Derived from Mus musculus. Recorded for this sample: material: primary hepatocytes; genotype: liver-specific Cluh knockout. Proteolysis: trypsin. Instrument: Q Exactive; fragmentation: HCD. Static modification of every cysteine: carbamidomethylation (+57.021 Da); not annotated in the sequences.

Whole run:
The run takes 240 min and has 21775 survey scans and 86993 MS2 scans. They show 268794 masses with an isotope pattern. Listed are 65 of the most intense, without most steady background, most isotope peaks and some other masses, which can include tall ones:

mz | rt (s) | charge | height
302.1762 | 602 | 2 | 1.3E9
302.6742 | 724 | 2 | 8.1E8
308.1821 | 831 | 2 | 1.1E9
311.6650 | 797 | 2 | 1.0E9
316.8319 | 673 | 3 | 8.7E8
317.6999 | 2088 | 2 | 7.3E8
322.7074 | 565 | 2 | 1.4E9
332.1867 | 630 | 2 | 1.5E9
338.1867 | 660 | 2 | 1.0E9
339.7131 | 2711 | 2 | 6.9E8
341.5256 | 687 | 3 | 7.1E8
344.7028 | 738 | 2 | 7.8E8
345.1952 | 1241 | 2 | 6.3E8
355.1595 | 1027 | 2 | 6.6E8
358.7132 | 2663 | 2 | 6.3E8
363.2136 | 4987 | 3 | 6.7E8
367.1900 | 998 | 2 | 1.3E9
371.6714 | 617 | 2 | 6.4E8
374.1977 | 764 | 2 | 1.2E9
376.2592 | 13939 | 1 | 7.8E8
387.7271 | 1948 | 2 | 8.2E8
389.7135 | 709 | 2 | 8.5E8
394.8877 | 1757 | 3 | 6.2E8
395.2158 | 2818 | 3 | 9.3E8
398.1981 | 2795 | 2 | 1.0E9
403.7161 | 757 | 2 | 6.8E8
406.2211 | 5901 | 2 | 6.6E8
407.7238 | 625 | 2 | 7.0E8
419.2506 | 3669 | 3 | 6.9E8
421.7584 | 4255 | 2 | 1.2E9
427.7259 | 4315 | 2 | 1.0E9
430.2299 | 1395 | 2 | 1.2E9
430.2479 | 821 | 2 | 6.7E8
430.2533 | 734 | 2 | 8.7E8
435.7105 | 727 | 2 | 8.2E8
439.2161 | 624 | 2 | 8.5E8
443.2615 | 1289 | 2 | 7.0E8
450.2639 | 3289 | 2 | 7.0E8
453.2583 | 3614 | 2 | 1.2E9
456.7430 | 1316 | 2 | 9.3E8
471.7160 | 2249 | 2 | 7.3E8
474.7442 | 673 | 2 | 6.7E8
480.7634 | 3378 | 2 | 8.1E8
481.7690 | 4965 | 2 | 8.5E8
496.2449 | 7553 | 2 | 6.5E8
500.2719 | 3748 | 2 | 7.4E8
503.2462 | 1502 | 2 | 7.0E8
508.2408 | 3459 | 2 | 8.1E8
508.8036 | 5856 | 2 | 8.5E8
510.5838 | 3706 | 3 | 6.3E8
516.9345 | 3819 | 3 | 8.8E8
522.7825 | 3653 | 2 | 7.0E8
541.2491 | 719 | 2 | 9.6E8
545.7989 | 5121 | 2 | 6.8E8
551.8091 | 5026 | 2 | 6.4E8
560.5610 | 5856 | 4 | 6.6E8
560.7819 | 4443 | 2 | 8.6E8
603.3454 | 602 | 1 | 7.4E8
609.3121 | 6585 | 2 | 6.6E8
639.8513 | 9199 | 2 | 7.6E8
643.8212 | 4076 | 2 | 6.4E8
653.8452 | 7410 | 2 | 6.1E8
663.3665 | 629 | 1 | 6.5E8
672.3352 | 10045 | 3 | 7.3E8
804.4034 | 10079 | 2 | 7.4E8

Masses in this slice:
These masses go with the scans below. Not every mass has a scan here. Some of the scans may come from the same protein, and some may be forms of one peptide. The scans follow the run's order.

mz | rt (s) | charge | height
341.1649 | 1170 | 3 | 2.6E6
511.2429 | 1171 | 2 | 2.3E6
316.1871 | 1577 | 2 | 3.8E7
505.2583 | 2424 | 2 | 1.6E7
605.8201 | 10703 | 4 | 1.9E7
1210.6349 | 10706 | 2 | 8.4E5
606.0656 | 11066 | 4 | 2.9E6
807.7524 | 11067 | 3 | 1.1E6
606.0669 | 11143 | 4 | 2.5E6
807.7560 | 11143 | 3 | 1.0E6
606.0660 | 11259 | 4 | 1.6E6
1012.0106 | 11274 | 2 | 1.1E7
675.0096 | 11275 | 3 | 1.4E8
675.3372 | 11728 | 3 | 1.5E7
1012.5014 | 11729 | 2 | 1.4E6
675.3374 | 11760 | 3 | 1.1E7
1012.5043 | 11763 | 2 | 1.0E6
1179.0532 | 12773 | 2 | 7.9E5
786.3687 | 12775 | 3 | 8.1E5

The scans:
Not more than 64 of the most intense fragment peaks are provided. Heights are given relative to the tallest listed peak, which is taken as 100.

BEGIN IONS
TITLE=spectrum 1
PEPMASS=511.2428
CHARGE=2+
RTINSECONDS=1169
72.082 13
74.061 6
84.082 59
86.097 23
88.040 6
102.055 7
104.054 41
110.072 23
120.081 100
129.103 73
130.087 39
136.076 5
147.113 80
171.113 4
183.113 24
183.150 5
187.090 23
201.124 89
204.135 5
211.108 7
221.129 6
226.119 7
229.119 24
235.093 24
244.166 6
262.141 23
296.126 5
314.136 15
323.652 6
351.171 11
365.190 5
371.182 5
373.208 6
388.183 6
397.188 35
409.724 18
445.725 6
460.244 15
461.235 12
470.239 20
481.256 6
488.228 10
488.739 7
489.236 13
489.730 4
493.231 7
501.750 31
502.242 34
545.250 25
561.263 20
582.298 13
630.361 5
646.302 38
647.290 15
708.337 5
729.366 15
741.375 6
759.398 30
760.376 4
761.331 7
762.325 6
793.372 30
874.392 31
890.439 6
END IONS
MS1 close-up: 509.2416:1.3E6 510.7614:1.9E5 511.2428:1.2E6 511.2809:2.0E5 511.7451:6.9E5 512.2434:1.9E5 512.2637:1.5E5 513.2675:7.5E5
Putative peptide: EVFTGHM[Oxidation]GK
How sure: almost certain, 99%
Alternative assignments: nothing close
Peak assignments: 72.08 -> V immonium, 74.06 -> T immonium, 84.08 -> K-NH3 immonium, 102.06 -> a1, 104.05 -> M immonium, 110.07 -> H immonium, 120.08 -> F immonium, 129.10 -> y1-H2O, 130.09 -> y1-NH3, 147.11 -> y1, 201.12 -> a2, 204.14 -> y2, 211.11 -> b2-H2O, 229.12 -> b2, 323.65 -> y6++, 351.17 -> y3, 365.19 -> y7-CH4SO++, 388.18 -> y7-H2O++, 397.19 -> y7++, 481.26 -> y5-CH4SO, 488.23 -> y4, 502.24 -> parent-H2O++, 545.25 -> y5, 582.30 -> y6-CH4SO, 646.30 -> y6, 729.37 -> y7-CH4SO, 793.37 -> y7

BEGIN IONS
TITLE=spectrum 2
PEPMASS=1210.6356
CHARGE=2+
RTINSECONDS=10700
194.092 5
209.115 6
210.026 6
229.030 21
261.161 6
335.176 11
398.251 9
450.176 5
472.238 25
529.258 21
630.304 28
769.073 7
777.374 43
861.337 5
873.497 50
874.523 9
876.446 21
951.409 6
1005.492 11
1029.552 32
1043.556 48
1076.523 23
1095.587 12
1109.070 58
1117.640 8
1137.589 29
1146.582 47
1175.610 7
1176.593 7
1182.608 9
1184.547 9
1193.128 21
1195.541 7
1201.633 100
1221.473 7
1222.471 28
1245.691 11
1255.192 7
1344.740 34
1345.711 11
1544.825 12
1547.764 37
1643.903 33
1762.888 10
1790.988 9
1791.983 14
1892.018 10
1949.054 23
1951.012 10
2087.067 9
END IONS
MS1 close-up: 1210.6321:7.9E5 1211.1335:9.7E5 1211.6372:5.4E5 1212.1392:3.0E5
Putative peptide: IQRFLSQPFQVAEVFTGHMGK
How sure: almost certain, 99%
Alternative assignments: nothing close
Peak assignments: 261.16 -> int(FL), 335.18 -> y3, 398.25 -> b3, 472.24 -> y4, 529.26 -> y5, 630.30 -> y6, 777.37 -> y7, 873.50 -> b7, 876.45 -> y8, 1005.49 -> y9, 1043.56 -> b18++, 1076.52 -> y10, 1109.07 -> b19++, 1117.64 -> b9, 1137.59 -> b20++, 1175.61 -> y11, 1201.63 -> parent-H2O++, 1245.69 -> b10, 1344.74 -> b11, 1544.83 -> b13, 1547.76 -> y14, 1643.90 -> b14, 1762.89 -> y16, 1790.99 -> b15, 1791.98 -> b15 13C, 1892.02 -> b16, 1949.05 -> b17

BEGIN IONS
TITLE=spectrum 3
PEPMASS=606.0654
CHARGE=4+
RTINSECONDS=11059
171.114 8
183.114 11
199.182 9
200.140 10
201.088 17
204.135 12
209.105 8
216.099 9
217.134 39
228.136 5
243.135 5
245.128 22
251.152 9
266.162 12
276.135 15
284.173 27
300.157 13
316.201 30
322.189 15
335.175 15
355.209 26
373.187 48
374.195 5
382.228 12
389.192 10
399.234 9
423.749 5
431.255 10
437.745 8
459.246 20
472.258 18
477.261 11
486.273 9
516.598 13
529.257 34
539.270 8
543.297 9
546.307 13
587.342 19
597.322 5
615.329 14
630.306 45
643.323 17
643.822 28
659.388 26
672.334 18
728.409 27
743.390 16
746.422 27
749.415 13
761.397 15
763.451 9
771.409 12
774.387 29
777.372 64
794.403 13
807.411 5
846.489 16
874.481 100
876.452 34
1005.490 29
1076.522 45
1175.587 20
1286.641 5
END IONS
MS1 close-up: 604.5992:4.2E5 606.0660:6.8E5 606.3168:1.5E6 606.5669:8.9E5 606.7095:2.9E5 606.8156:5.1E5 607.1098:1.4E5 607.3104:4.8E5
Compared with scan 2, this peptide measures about 0.98 Da heavier. Shared peaks include scan 2's y3, y5, y6, y7, y8, y9, y10 and y11. Shifted by that mass: scan 2's b3 to 399.23, b7 to 874.48.
Putative peptide: IQ[Deamidated]RFLSQPFQVAEVFTGHMGK
How sure: highly likely, 95%
Alternative assignments: nothing close
Peak assignments: 171.11 -> int(VA), 200.14 -> int(QV-CO), 201.09 -> int(AE), 204.14 -> y2, 216.10 -> int(SQ), 217.13 -> int(PF-CO), 228.14 -> int(QV), 243.14 -> b2, 245.13 -> int(PF), 276.14 -> int(FQ), 300.16 -> int(VAE), 335.18 -> y3, 373.19 -> int(QPF), 389.19 -> y7++, 399.23 -> b3, 437.75 -> b7++, 472.26 -> int(PFQV), 477.26 -> b8-H2O++, 486.27 -> b8++, 516.60 -> y14+++, 529.26 -> y5, 543.30 -> int(PFQVA), 546.31 -> b4, 615.33 -> b10-NH3++, 630.31 -> y6, 643.32 -> y12-H2O++, 643.82 -> y12-NH3++, 659.39 -> b5, 672.33 -> int(PFQVAE), 728.41 -> b6-H2O, 746.42 -> b6, 774.39 -> y14++, 777.37 -> y7, 846.49 -> a7, 874.48 -> b7, 876.45 -> y8, 1005.49 -> y9, 1076.52 -> y10, 1175.59 -> y11, 1286.64 -> y12-NH3

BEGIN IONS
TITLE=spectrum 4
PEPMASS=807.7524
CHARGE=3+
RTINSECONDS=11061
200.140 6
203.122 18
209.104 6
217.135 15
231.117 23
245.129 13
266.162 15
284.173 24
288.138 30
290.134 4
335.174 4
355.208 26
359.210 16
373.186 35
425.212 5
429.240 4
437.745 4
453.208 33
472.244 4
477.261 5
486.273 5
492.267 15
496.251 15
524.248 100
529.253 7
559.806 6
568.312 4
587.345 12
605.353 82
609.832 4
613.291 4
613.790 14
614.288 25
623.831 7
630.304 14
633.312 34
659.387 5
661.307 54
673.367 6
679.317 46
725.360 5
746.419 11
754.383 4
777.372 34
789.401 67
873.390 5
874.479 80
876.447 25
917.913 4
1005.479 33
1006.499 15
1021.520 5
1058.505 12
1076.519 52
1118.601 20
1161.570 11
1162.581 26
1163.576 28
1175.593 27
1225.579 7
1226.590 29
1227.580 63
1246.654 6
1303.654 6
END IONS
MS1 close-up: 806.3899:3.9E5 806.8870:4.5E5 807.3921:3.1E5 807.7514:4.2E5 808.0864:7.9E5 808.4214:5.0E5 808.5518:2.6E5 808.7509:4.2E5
The same neutral mass as scan 3, in a different charge state and at about the same time. Recurring here: scan 3's y3, y5, y6, y7, y8, y9, y10 and y11.
Putative peptide: IQ[Deamidated]RFLSQPFQVAEVFTGHMGK
How sure: highly likely, 95%
Alternative assignments: nothing close
Peak assignments: 335.17 -> y3, 373.19 -> int(QPF), 437.75 -> b7++, 477.26 -> b8-H2O++, 486.27 -> b8++, 529.25 -> y5, 559.81 -> b9++, 623.83 -> b10++, 630.30 -> y6, 659.39 -> b5, 673.37 -> b11++, 746.42 -> b6, 777.37 -> y7, 874.48 -> b7, 876.45 -> y8, 1005.48 -> y9, 1058.51 -> y10-H2O, 1076.52 -> y10, 1118.60 -> b9, 1175.59 -> y11, 1246.65 -> b10, 1303.65 -> y12

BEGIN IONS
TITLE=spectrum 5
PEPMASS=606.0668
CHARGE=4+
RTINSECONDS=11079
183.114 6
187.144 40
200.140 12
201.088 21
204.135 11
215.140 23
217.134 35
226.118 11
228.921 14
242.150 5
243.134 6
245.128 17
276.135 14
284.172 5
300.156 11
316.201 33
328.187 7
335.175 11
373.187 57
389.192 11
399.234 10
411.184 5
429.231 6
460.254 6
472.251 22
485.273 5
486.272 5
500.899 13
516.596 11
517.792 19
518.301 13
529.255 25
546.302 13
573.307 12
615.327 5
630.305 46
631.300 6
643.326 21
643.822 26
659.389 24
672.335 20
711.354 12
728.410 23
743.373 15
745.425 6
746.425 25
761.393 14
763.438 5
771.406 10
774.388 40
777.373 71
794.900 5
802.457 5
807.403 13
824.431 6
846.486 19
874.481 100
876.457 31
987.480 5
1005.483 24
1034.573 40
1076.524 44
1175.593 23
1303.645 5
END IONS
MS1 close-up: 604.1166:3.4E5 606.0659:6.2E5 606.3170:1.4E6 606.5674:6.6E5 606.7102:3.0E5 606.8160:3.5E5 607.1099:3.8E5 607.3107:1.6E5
Same neutral mass as scan 4, in a different charge state and at about the same time. Recurring here: that scan's y3, y5, y6, y7, y9, y10, y11 and y12.
Putative peptide: IQ[Deamidated]RFLSQPFQVAEVFTGHMGK
How sure: highly likely, 95%
Alternative assignments: nothing close
Peak assignments: 201.09 -> int(AE), 204.14 -> y2, 215.14 -> a2, 217.13 -> int(PF-CO), 226.12 -> int(QP), 243.13 -> b2, 245.13 -> int(PF), 276.14 -> int(FQ), 300.16 -> int(VAE), 335.18 -> y3, 373.19 -> int(QPF), 389.19 -> y7++, 399.23 -> b3, 429.23 -> b7-NH3++, 486.27 -> b8++, 516.60 -> y14+++, 529.26 -> y5, 546.30 -> b4, 615.33 -> b10-NH3++, 630.31 -> y6, 643.33 -> y12-H2O++, 643.82 -> y12-NH3++, 659.39 -> b5, 672.34 -> int(PFQVAE), 728.41 -> b6-H2O, 746.43 -> b6, 774.39 -> y14++, 777.37 -> y7, 846.49 -> a7, 874.48 -> b7, 987.48 -> y9-H2O, 1005.48 -> y9, 1076.52 -> y10, 1175.59 -> y11, 1303.65 -> y12

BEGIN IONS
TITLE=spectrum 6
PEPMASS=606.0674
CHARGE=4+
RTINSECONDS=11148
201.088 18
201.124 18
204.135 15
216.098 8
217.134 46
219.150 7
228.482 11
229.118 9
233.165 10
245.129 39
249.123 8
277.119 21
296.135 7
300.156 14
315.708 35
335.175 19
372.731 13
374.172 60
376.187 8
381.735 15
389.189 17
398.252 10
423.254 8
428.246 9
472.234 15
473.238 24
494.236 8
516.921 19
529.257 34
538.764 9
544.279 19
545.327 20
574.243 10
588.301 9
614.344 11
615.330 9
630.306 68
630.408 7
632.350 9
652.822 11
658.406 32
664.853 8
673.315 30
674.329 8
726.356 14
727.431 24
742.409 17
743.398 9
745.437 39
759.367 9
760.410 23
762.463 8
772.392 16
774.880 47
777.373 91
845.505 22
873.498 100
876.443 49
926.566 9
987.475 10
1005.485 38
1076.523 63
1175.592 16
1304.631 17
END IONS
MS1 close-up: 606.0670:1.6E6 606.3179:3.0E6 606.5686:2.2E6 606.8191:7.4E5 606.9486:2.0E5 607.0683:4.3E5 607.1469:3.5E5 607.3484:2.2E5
The same precursor as scan 5. A modification may sit on another residue here, which would move the fragments between the two sites. The peaks in common include scan 5's y3, y5, y6, y7, y7++, y9, y10 and y11.
Putative peptide: IQRFLSQPFQ[Deamidated]VAEVFTGHMGK
How sure: almost certain, 99%
Alternative assignments: nothing close
Peak assignments: 201.09 -> int(AE), 201.12 -> int(LS), 204.14 -> y2, 216.10 -> int(SQ), 217.13 -> int(PF-CO), 229.12 -> int(Q[Deamidated]V), 245.13 -> int(PF), 249.12 -> int(FT), 277.12 -> int(FQ[Deamidated]), 296.14 -> int(TGH), 300.16 -> int(Q[Deamidated]VA), 335.18 -> y3, 374.17 -> int(PFQ[Deamidated]), 376.19 -> int(FQ[Deamidated]V), 389.19 -> y7++, 398.25 -> b3, 428.25 -> b7-H2O++, 472.23 -> y4, 473.24 -> int(PFQ[Deamidated]V), 494.24 -> y9-H2O++, 516.92 -> y14+++, 529.26 -> y5, 538.76 -> y10++, 544.28 -> int(PFQ[Deamidated]VA), 545.33 -> b4, 588.30 -> y11++, 630.31 -> y6, 630.41 -> a5, 652.82 -> y12++, 658.41 -> b5, 664.85 -> b11-NH3++, 726.36 -> y13++, 727.43 -> b6-H2O, 745.44 -> b6, 759.37 -> y7-H2O, 774.88 -> y14++, 777.37 -> y7, 845.51 -> a7, 873.50 -> b7, 876.44 -> y8, 987.48 -> y9-H2O, 1005.49 -> y9, 1076.52 -> y10, 1175.59 -> y11, 1304.63 -> y12

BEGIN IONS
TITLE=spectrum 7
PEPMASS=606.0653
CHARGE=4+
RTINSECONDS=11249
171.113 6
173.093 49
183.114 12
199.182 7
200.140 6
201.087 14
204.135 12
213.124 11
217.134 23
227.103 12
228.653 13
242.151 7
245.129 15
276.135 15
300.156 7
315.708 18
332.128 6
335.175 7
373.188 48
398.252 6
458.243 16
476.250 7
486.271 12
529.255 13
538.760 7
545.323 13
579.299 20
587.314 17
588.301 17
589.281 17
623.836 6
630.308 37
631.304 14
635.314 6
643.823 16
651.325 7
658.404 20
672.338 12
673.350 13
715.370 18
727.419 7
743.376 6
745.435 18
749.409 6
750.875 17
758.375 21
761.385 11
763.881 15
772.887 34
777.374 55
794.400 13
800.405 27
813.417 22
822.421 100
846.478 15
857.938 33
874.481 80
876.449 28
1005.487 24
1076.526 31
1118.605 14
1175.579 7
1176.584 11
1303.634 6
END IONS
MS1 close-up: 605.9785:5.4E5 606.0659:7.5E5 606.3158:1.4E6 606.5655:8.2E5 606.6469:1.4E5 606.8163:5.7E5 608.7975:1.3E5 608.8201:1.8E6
The same precursor as scan 3, but 3 min later. A modification may sit on another residue here, which would move the fragments between the two sites. Recurring here: that scan's y3, y5, y6, y7, y8, y9, y10 and y11.
Putative peptide: IQRFLSQ[Deamidated]PFQVAEVFTGHMGK
How sure: almost certain, 99%
Alternative assignments: nothing close
Peak assignments: 204.14 -> y2, 242.15 -> b2, 300.16 -> int(VAE), 335.18 -> y3, 373.19 -> int(PFQ), 398.25 -> b3, 486.27 -> b8++, 529.26 -> y5, 538.76 -> y10++, 545.32 -> b4, 579.30 -> y11-H2O++, 588.30 -> y11++, 623.84 -> b10++, 630.31 -> y6, 643.82 -> y12-NH3++, 658.40 -> b5, 672.34 -> int(PFQVAE), 727.42 -> b6-H2O, 745.44 -> b6, 777.37 -> y7, 874.48 -> b7, 876.45 -> y8, 1005.49 -> y9, 1076.53 -> y10, 1118.61 -> b9, 1175.58 -> y11, 1303.63 -> y12

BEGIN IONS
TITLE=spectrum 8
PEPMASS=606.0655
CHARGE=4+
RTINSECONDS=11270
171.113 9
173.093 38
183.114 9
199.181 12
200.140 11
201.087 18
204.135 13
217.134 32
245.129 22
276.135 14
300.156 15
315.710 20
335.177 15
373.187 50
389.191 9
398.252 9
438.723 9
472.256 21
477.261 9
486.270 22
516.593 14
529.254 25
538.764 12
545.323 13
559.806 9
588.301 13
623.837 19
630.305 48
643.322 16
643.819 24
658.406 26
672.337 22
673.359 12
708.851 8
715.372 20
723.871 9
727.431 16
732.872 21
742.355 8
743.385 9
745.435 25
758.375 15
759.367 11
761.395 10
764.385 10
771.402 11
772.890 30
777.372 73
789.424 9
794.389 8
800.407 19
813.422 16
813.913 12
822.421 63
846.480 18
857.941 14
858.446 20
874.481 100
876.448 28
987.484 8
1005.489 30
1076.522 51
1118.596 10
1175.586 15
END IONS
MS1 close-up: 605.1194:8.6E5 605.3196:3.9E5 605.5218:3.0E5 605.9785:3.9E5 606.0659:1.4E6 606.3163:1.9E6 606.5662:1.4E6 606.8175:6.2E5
Same precursor as scan 3, but 4 min later. A modification may sit on another residue here, which would move the fragments between the two sites. Recurring here: that scan's y6, y7, y7++, y8, y9, y10, y11 and y14+++.
Putative peptide: IQRFLSQ[Deamidated]PFQVAEVFTGHMGK
How sure: almost certain, 99%
Alternative assignments: nothing close
Peak assignments: 171.11 -> int(VA), 173.09 -> int(AE-CO), 201.09 -> int(AE), 204.14 -> y2, 217.13 -> int(PF-CO), 245.13 -> int(PF), 276.14 -> int(FQ), 300.16 -> int(VAE), 335.18 -> y3, 373.19 -> int(PFQ), 389.19 -> y7++, 398.25 -> b3, 438.72 -> y8++, 472.26 -> int(PFQV), 477.26 -> b8-H2O++, 486.27 -> b8++, 516.59 -> y14+++, 529.25 -> y5, 538.76 -> y10++, 545.32 -> b4, 559.81 -> b9++, 588.30 -> y11++, 623.84 -> b10++, 630.31 -> y6, 643.32 -> y12-H2O++, 643.82 -> y12-NH3++, 658.41 -> b5, 672.34 -> int(PFQVAE), 673.36 -> b11++, 727.43 -> b6-H2O, 745.44 -> b6, 759.37 -> y7-H2O, 777.37 -> y7, 846.48 -> a7, 858.45 -> y8-H2O, 874.48 -> b7, 876.45 -> y8, 987.48 -> y9-H2O, 1005.49 -> y9, 1076.52 -> y10, 1118.60 -> b9, 1175.59 -> y11

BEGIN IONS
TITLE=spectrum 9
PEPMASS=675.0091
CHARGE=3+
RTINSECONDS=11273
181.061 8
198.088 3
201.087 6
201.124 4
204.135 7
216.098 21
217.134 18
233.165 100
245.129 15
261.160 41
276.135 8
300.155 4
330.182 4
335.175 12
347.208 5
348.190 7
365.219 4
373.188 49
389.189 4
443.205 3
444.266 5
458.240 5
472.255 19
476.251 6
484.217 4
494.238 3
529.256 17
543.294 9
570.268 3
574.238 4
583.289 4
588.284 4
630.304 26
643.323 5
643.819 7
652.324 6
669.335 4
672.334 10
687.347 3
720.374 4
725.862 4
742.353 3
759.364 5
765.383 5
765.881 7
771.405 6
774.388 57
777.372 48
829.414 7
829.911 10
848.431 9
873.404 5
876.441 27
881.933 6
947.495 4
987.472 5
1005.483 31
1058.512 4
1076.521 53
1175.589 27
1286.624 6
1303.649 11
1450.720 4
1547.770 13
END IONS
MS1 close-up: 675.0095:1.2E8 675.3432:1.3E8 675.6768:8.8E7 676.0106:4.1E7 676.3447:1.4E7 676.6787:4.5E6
Against scan 2, the neutral mass is about 397.25 Da lighter. Recurring here: that scan's y5, y6, y7, y8, y9, y10, y11 and y14. Shifted by that mass: scan 2's b7 to 476.25 (b4 here), b9 to 720.37 (b6 here), b10 to 848.43 (b7 here), b11 to 947.50 (b8 here).
Putative peptide: FLSQPFQVAEVFTGHMGK
How sure: almost certain, 99%
Alternative assignments: nothing close
Peak assignments: 198.09 -> int(SQ-H2O), 201.09 -> int(AE), 201.12 -> int(LS), 204.14 -> y2, 216.10 -> int(SQ), 217.13 -> int(PF-CO), 233.17 -> a2, 245.13 -> int(PF), 261.16 -> b2, 276.14 -> int(FQ), 300.16 -> int(VAE), 330.18 -> b3-H2O, 335.18 -> y3, 348.19 -> b3, 373.19 -> int(QPF), 389.19 -> y7++, 443.21 -> int(FTGH), 458.24 -> b4-H2O, 472.26 -> int(PFQV), 476.25 -> b4, 494.24 -> y9-H2O++, 529.26 -> y5, 543.29 -> int(PFQVA), 630.30 -> y6, 643.32 -> y12-H2O++, 643.82 -> y12-NH3++, 652.32 -> y12++, 669.34 -> parent-NH3+++, 672.33 -> int(PFQVAE), 720.37 -> b6, 725.86 -> y13++, 759.36 -> y7-H2O, 765.38 -> y14-H2O++, 765.88 -> y14-NH3++, 774.39 -> y14++, 777.37 -> y7, 829.41 -> y15-H2O++, 829.91 -> y15-NH3++, 848.43 -> b7, 876.44 -> y8, 881.93 -> y16++, 947.50 -> b8, 987.47 -> y9-H2O, 1005.48 -> y9, 1058.51 -> y10-H2O, 1076.52 -> y10, 1175.59 -> y11, 1286.62 -> y12-NH3, 1303.65 -> y12, 1450.72 -> y13, 1547.77 -> y14

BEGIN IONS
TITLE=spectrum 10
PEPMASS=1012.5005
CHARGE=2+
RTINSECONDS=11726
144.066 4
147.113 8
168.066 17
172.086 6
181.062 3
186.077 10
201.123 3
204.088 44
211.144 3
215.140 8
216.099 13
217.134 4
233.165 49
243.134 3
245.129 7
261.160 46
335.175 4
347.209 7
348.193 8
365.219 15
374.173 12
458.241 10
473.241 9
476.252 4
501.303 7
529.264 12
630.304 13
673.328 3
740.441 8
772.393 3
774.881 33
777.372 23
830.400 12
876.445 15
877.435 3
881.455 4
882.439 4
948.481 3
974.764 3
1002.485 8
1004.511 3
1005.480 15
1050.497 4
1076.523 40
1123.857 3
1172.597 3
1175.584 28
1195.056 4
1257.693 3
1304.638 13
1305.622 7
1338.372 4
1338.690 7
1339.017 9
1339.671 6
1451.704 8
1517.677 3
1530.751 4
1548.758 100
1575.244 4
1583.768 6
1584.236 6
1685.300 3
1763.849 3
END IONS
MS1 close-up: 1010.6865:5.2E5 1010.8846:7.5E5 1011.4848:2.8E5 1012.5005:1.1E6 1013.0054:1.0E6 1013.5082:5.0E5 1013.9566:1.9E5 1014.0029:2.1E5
Relative to scan 9, this peptide measures about 0.98 Da heavier. Shared peaks include scan 9's y3, y5, y6, y7, y8, y9, y10 and y11. Shifted by that mass, divided by the ion's charge: that scan's b8 to 948.48, y12 to 1304.64, y13 to 1451.70, y14 to 1548.76, y14++ to 774.88.
Putative peptide: FLSQPFQ[Deamidated]VAEVFTGHMGK
How sure: almost certain, 99%
Alternative assignments: nothing close
Peak assignments: 147.11 -> y1, 201.12 -> int(LS), 216.10 -> int(SQ), 217.13 -> int(PF-CO), 233.17 -> a2, 245.13 -> int(PF), 261.16 -> b2, 335.18 -> y3, 348.19 -> b3, 374.17 -> int(PFQ[Deamidated]), 458.24 -> b4-H2O, 473.24 -> int(PFQ[Deamidated]V), 476.25 -> b4, 529.26 -> y5, 630.30 -> y6, 774.88 -> y14++, 777.37 -> y7, 830.40 -> y15-NH3++, 876.45 -> y8, 948.48 -> b8, 1002.49 -> b9-NH3, 1005.48 -> y9, 1076.52 -> y10, 1175.58 -> y11, 1304.64 -> y12, 1451.70 -> y13, 1530.75 -> y14-H2O, 1548.76 -> y14, 1763.85 -> y16

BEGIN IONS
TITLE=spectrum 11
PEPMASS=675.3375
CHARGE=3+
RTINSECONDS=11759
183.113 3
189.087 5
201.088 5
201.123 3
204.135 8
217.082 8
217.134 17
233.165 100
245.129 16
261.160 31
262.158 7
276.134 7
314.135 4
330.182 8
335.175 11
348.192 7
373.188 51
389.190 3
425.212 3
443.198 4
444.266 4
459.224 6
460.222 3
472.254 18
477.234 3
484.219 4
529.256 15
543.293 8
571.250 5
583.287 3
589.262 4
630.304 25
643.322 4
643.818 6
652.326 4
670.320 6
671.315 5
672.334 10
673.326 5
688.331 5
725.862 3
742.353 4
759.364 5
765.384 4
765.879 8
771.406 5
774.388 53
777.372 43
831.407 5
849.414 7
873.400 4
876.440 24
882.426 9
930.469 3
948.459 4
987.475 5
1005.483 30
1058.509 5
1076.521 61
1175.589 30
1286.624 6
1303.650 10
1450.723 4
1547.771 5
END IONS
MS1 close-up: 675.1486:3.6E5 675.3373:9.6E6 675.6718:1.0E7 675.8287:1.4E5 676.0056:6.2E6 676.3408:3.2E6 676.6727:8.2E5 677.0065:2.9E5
Same neutral mass as scan 10, in a different charge state. A modification may sit on another residue here, which would move the fragments between the two sites. The peaks in common include that scan's y3, y5, y6, y7, y8, y9, y10 and y11.
Putative peptide: FLSQ[Deamidated]PFQVAEVFTGHMGK
How sure: almost certain, 99%
Alternative assignments: nothing close
Peak assignments: 183.11 -> int(LS-H2O), 189.09 -> int(SQ[Deamidated]-CO), 201.09 -> int(AE), 201.12 -> int(LS), 204.14 -> y2, 217.08 -> int(SQ[Deamidated]), 217.13 -> int(PF-CO), 233.17 -> a2, 245.13 -> int(PF), 261.16 -> b2, 276.13 -> int(FQ), 314.14 -> int(SQ[Deamidated]P), 330.18 -> b3-H2O, 335.18 -> y3, 348.19 -> b3, 373.19 -> int(PFQ), 389.19 -> y7++, 459.22 -> b4-H2O, 472.25 -> int(PFQV), 477.23 -> b4, 529.26 -> y5, 543.29 -> int(PFQVA), 630.30 -> y6, 643.32 -> y12-H2O++, 643.82 -> y12-NH3++, 652.33 -> y12++, 672.33 -> int(PFQVAE), 725.86 -> y13++, 759.36 -> y7-H2O, 765.38 -> y14-H2O++, 765.88 -> y14-NH3++, 774.39 -> y14++, 777.37 -> y7, 831.41 -> b7-H2O, 849.41 -> b7, 876.44 -> y8, 882.43 -> y16++, 930.47 -> b8-H2O, 987.48 -> y9-H2O, 1005.48 -> y9, 1058.51 -> y10-H2O, 1076.52 -> y10, 1175.59 -> y11, 1286.62 -> y12-NH3, 1303.65 -> y12, 1450.72 -> y13, 1547.77 -> y14

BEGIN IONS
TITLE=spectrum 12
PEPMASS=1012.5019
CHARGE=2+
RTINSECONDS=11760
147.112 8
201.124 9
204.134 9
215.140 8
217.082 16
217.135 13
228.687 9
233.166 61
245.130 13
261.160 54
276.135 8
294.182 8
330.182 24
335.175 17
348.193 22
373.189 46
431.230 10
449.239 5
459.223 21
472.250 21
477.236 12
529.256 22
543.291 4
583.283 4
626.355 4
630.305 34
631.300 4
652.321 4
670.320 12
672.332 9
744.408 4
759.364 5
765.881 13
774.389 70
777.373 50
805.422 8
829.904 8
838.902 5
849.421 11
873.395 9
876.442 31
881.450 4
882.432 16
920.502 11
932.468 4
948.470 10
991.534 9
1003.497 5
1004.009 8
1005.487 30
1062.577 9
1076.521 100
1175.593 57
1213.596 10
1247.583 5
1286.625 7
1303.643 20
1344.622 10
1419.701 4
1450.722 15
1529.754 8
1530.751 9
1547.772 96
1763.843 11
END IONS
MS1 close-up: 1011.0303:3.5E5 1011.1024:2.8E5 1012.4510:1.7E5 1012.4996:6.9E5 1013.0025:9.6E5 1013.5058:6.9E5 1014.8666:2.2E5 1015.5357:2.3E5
Same neutral mass as scan 11, at another charge and at about the same time. Shared peaks include that scan's y10, y11, y12, y12++, y13, y14, y14++ and y16++.
Putative peptide: FLSQ[Deamidated]PFQVAEVFTGHMGK
How sure: almost certain, 99%
Alternative assignments: nothing close
Peak assignments: 147.11 -> y1, 201.12 -> int(LS), 204.13 -> y2, 217.08 -> int(SQ[Deamidated]), 217.14 -> int(PF-CO), 233.17 -> a2, 245.13 -> int(PF), 261.16 -> b2, 276.14 -> int(FQ), 330.18 -> b3-H2O, 335.18 -> y3, 348.19 -> b3, 373.19 -> int(PFQ), 449.24 -> a4, 459.22 -> b4-H2O, 477.24 -> b4, 529.26 -> y5, 543.29 -> int(PFQVA), 630.31 -> y6, 652.32 -> y12++, 759.36 -> y7-H2O, 765.88 -> y14-NH3++, 774.39 -> y14++, 777.37 -> y7, 829.90 -> y15-H2O++, 838.90 -> y15++, 849.42 -> b7, 876.44 -> y8, 882.43 -> y16++, 1003.50 -> parent-H2O++, 1005.49 -> y9, 1076.52 -> y10, 1175.59 -> y11, 1286.63 -> y12-NH3, 1303.64 -> y12, 1450.72 -> y13, 1529.75 -> y14-H2O, 1530.75 -> y14-NH3, 1547.77 -> y14, 1763.84 -> y16

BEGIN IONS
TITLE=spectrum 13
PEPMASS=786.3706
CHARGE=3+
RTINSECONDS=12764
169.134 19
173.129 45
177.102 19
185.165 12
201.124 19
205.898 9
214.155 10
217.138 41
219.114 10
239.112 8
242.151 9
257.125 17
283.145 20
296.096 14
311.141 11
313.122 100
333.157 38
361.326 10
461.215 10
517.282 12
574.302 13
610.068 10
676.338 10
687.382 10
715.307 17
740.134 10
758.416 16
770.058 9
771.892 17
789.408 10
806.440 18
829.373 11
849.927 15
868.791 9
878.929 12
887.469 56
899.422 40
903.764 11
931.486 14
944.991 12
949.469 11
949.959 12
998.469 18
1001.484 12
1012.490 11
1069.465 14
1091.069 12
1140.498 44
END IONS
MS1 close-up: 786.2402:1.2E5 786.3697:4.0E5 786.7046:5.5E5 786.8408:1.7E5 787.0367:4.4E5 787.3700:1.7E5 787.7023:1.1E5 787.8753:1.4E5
Putative peptide: GFQQILAGEYDHLPEQAFYM
How sure: highly likely, 90%
Alternative assignments: nothing close
Peak assignments: 177.10 -> a2, 242.15 -> int(LAG), 313.12 -> y2, 333.16 -> b3, 461.22 -> b4, 517.28 -> int(FQQI), 574.30 -> b5, 687.38 -> b6, 758.42 -> b7, 949.47 -> b17++, 998.47 -> y8

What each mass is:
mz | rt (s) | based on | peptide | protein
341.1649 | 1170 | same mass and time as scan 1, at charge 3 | EVFTGHM[Oxidation]GK | Atp5f1b
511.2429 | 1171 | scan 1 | EVFTGHM[Oxidation]GK | Atp5f1b
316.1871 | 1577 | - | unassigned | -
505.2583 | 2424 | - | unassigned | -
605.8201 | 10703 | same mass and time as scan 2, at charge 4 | IQRFLSQPFQVAEVFTGHMGK | Atp5f1b
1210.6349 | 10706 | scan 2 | IQRFLSQPFQVAEVFTGHMGK | Atp5f1b
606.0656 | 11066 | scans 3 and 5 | IQ[Deamidated]RFLSQPFQVAEVFTGHMGK | Atp5f1b
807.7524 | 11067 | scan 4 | IQ[Deamidated]RFLSQPFQVAEVFTGHMGK | Atp5f1b
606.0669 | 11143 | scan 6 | IQRFLSQPFQ[Deamidated]VAEVFTGHMGK | Atp5f1b
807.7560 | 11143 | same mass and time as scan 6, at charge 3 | IQRFLSQPFQ[Deamidated]VAEVFTGHMGK | Atp5f1b
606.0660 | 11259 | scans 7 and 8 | IQRFLSQ[Deamidated]PFQVAEVFTGHMGK | Atp5f1b
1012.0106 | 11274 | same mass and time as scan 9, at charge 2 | FLSQPFQVAEVFTGHMGK | Atp5f1b
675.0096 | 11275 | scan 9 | FLSQPFQVAEVFTGHMGK | Atp5f1b
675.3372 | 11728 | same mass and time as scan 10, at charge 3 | FLSQPFQ[Deamidated]VAEVFTGHMGK | Atp5f1b
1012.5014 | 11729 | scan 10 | FLSQPFQ[Deamidated]VAEVFTGHMGK | Atp5f1b
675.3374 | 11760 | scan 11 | FLSQ[Deamidated]PFQVAEVFTGHMGK | Atp5f1b
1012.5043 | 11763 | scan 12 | FLSQ[Deamidated]PFQVAEVFTGHMGK | Atp5f1b
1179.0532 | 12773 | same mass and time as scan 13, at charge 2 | GFQQILAGEYDHLPEQAFYM | Atp5f1b
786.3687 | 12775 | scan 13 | GFQQILAGEYDHLPEQAFYM | Atp5f1b

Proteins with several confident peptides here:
- Scans 1, 2, 3, 4, 5, 6, 7, 8, 9, 10, 11, 12 and 13: 4 peptides of ATP synthase F(1) complex catalytic subunit beta, mitochondrial (Atp5f1b, P56480). These scans cover residues 460-480 and 490-509 of its 529 residues.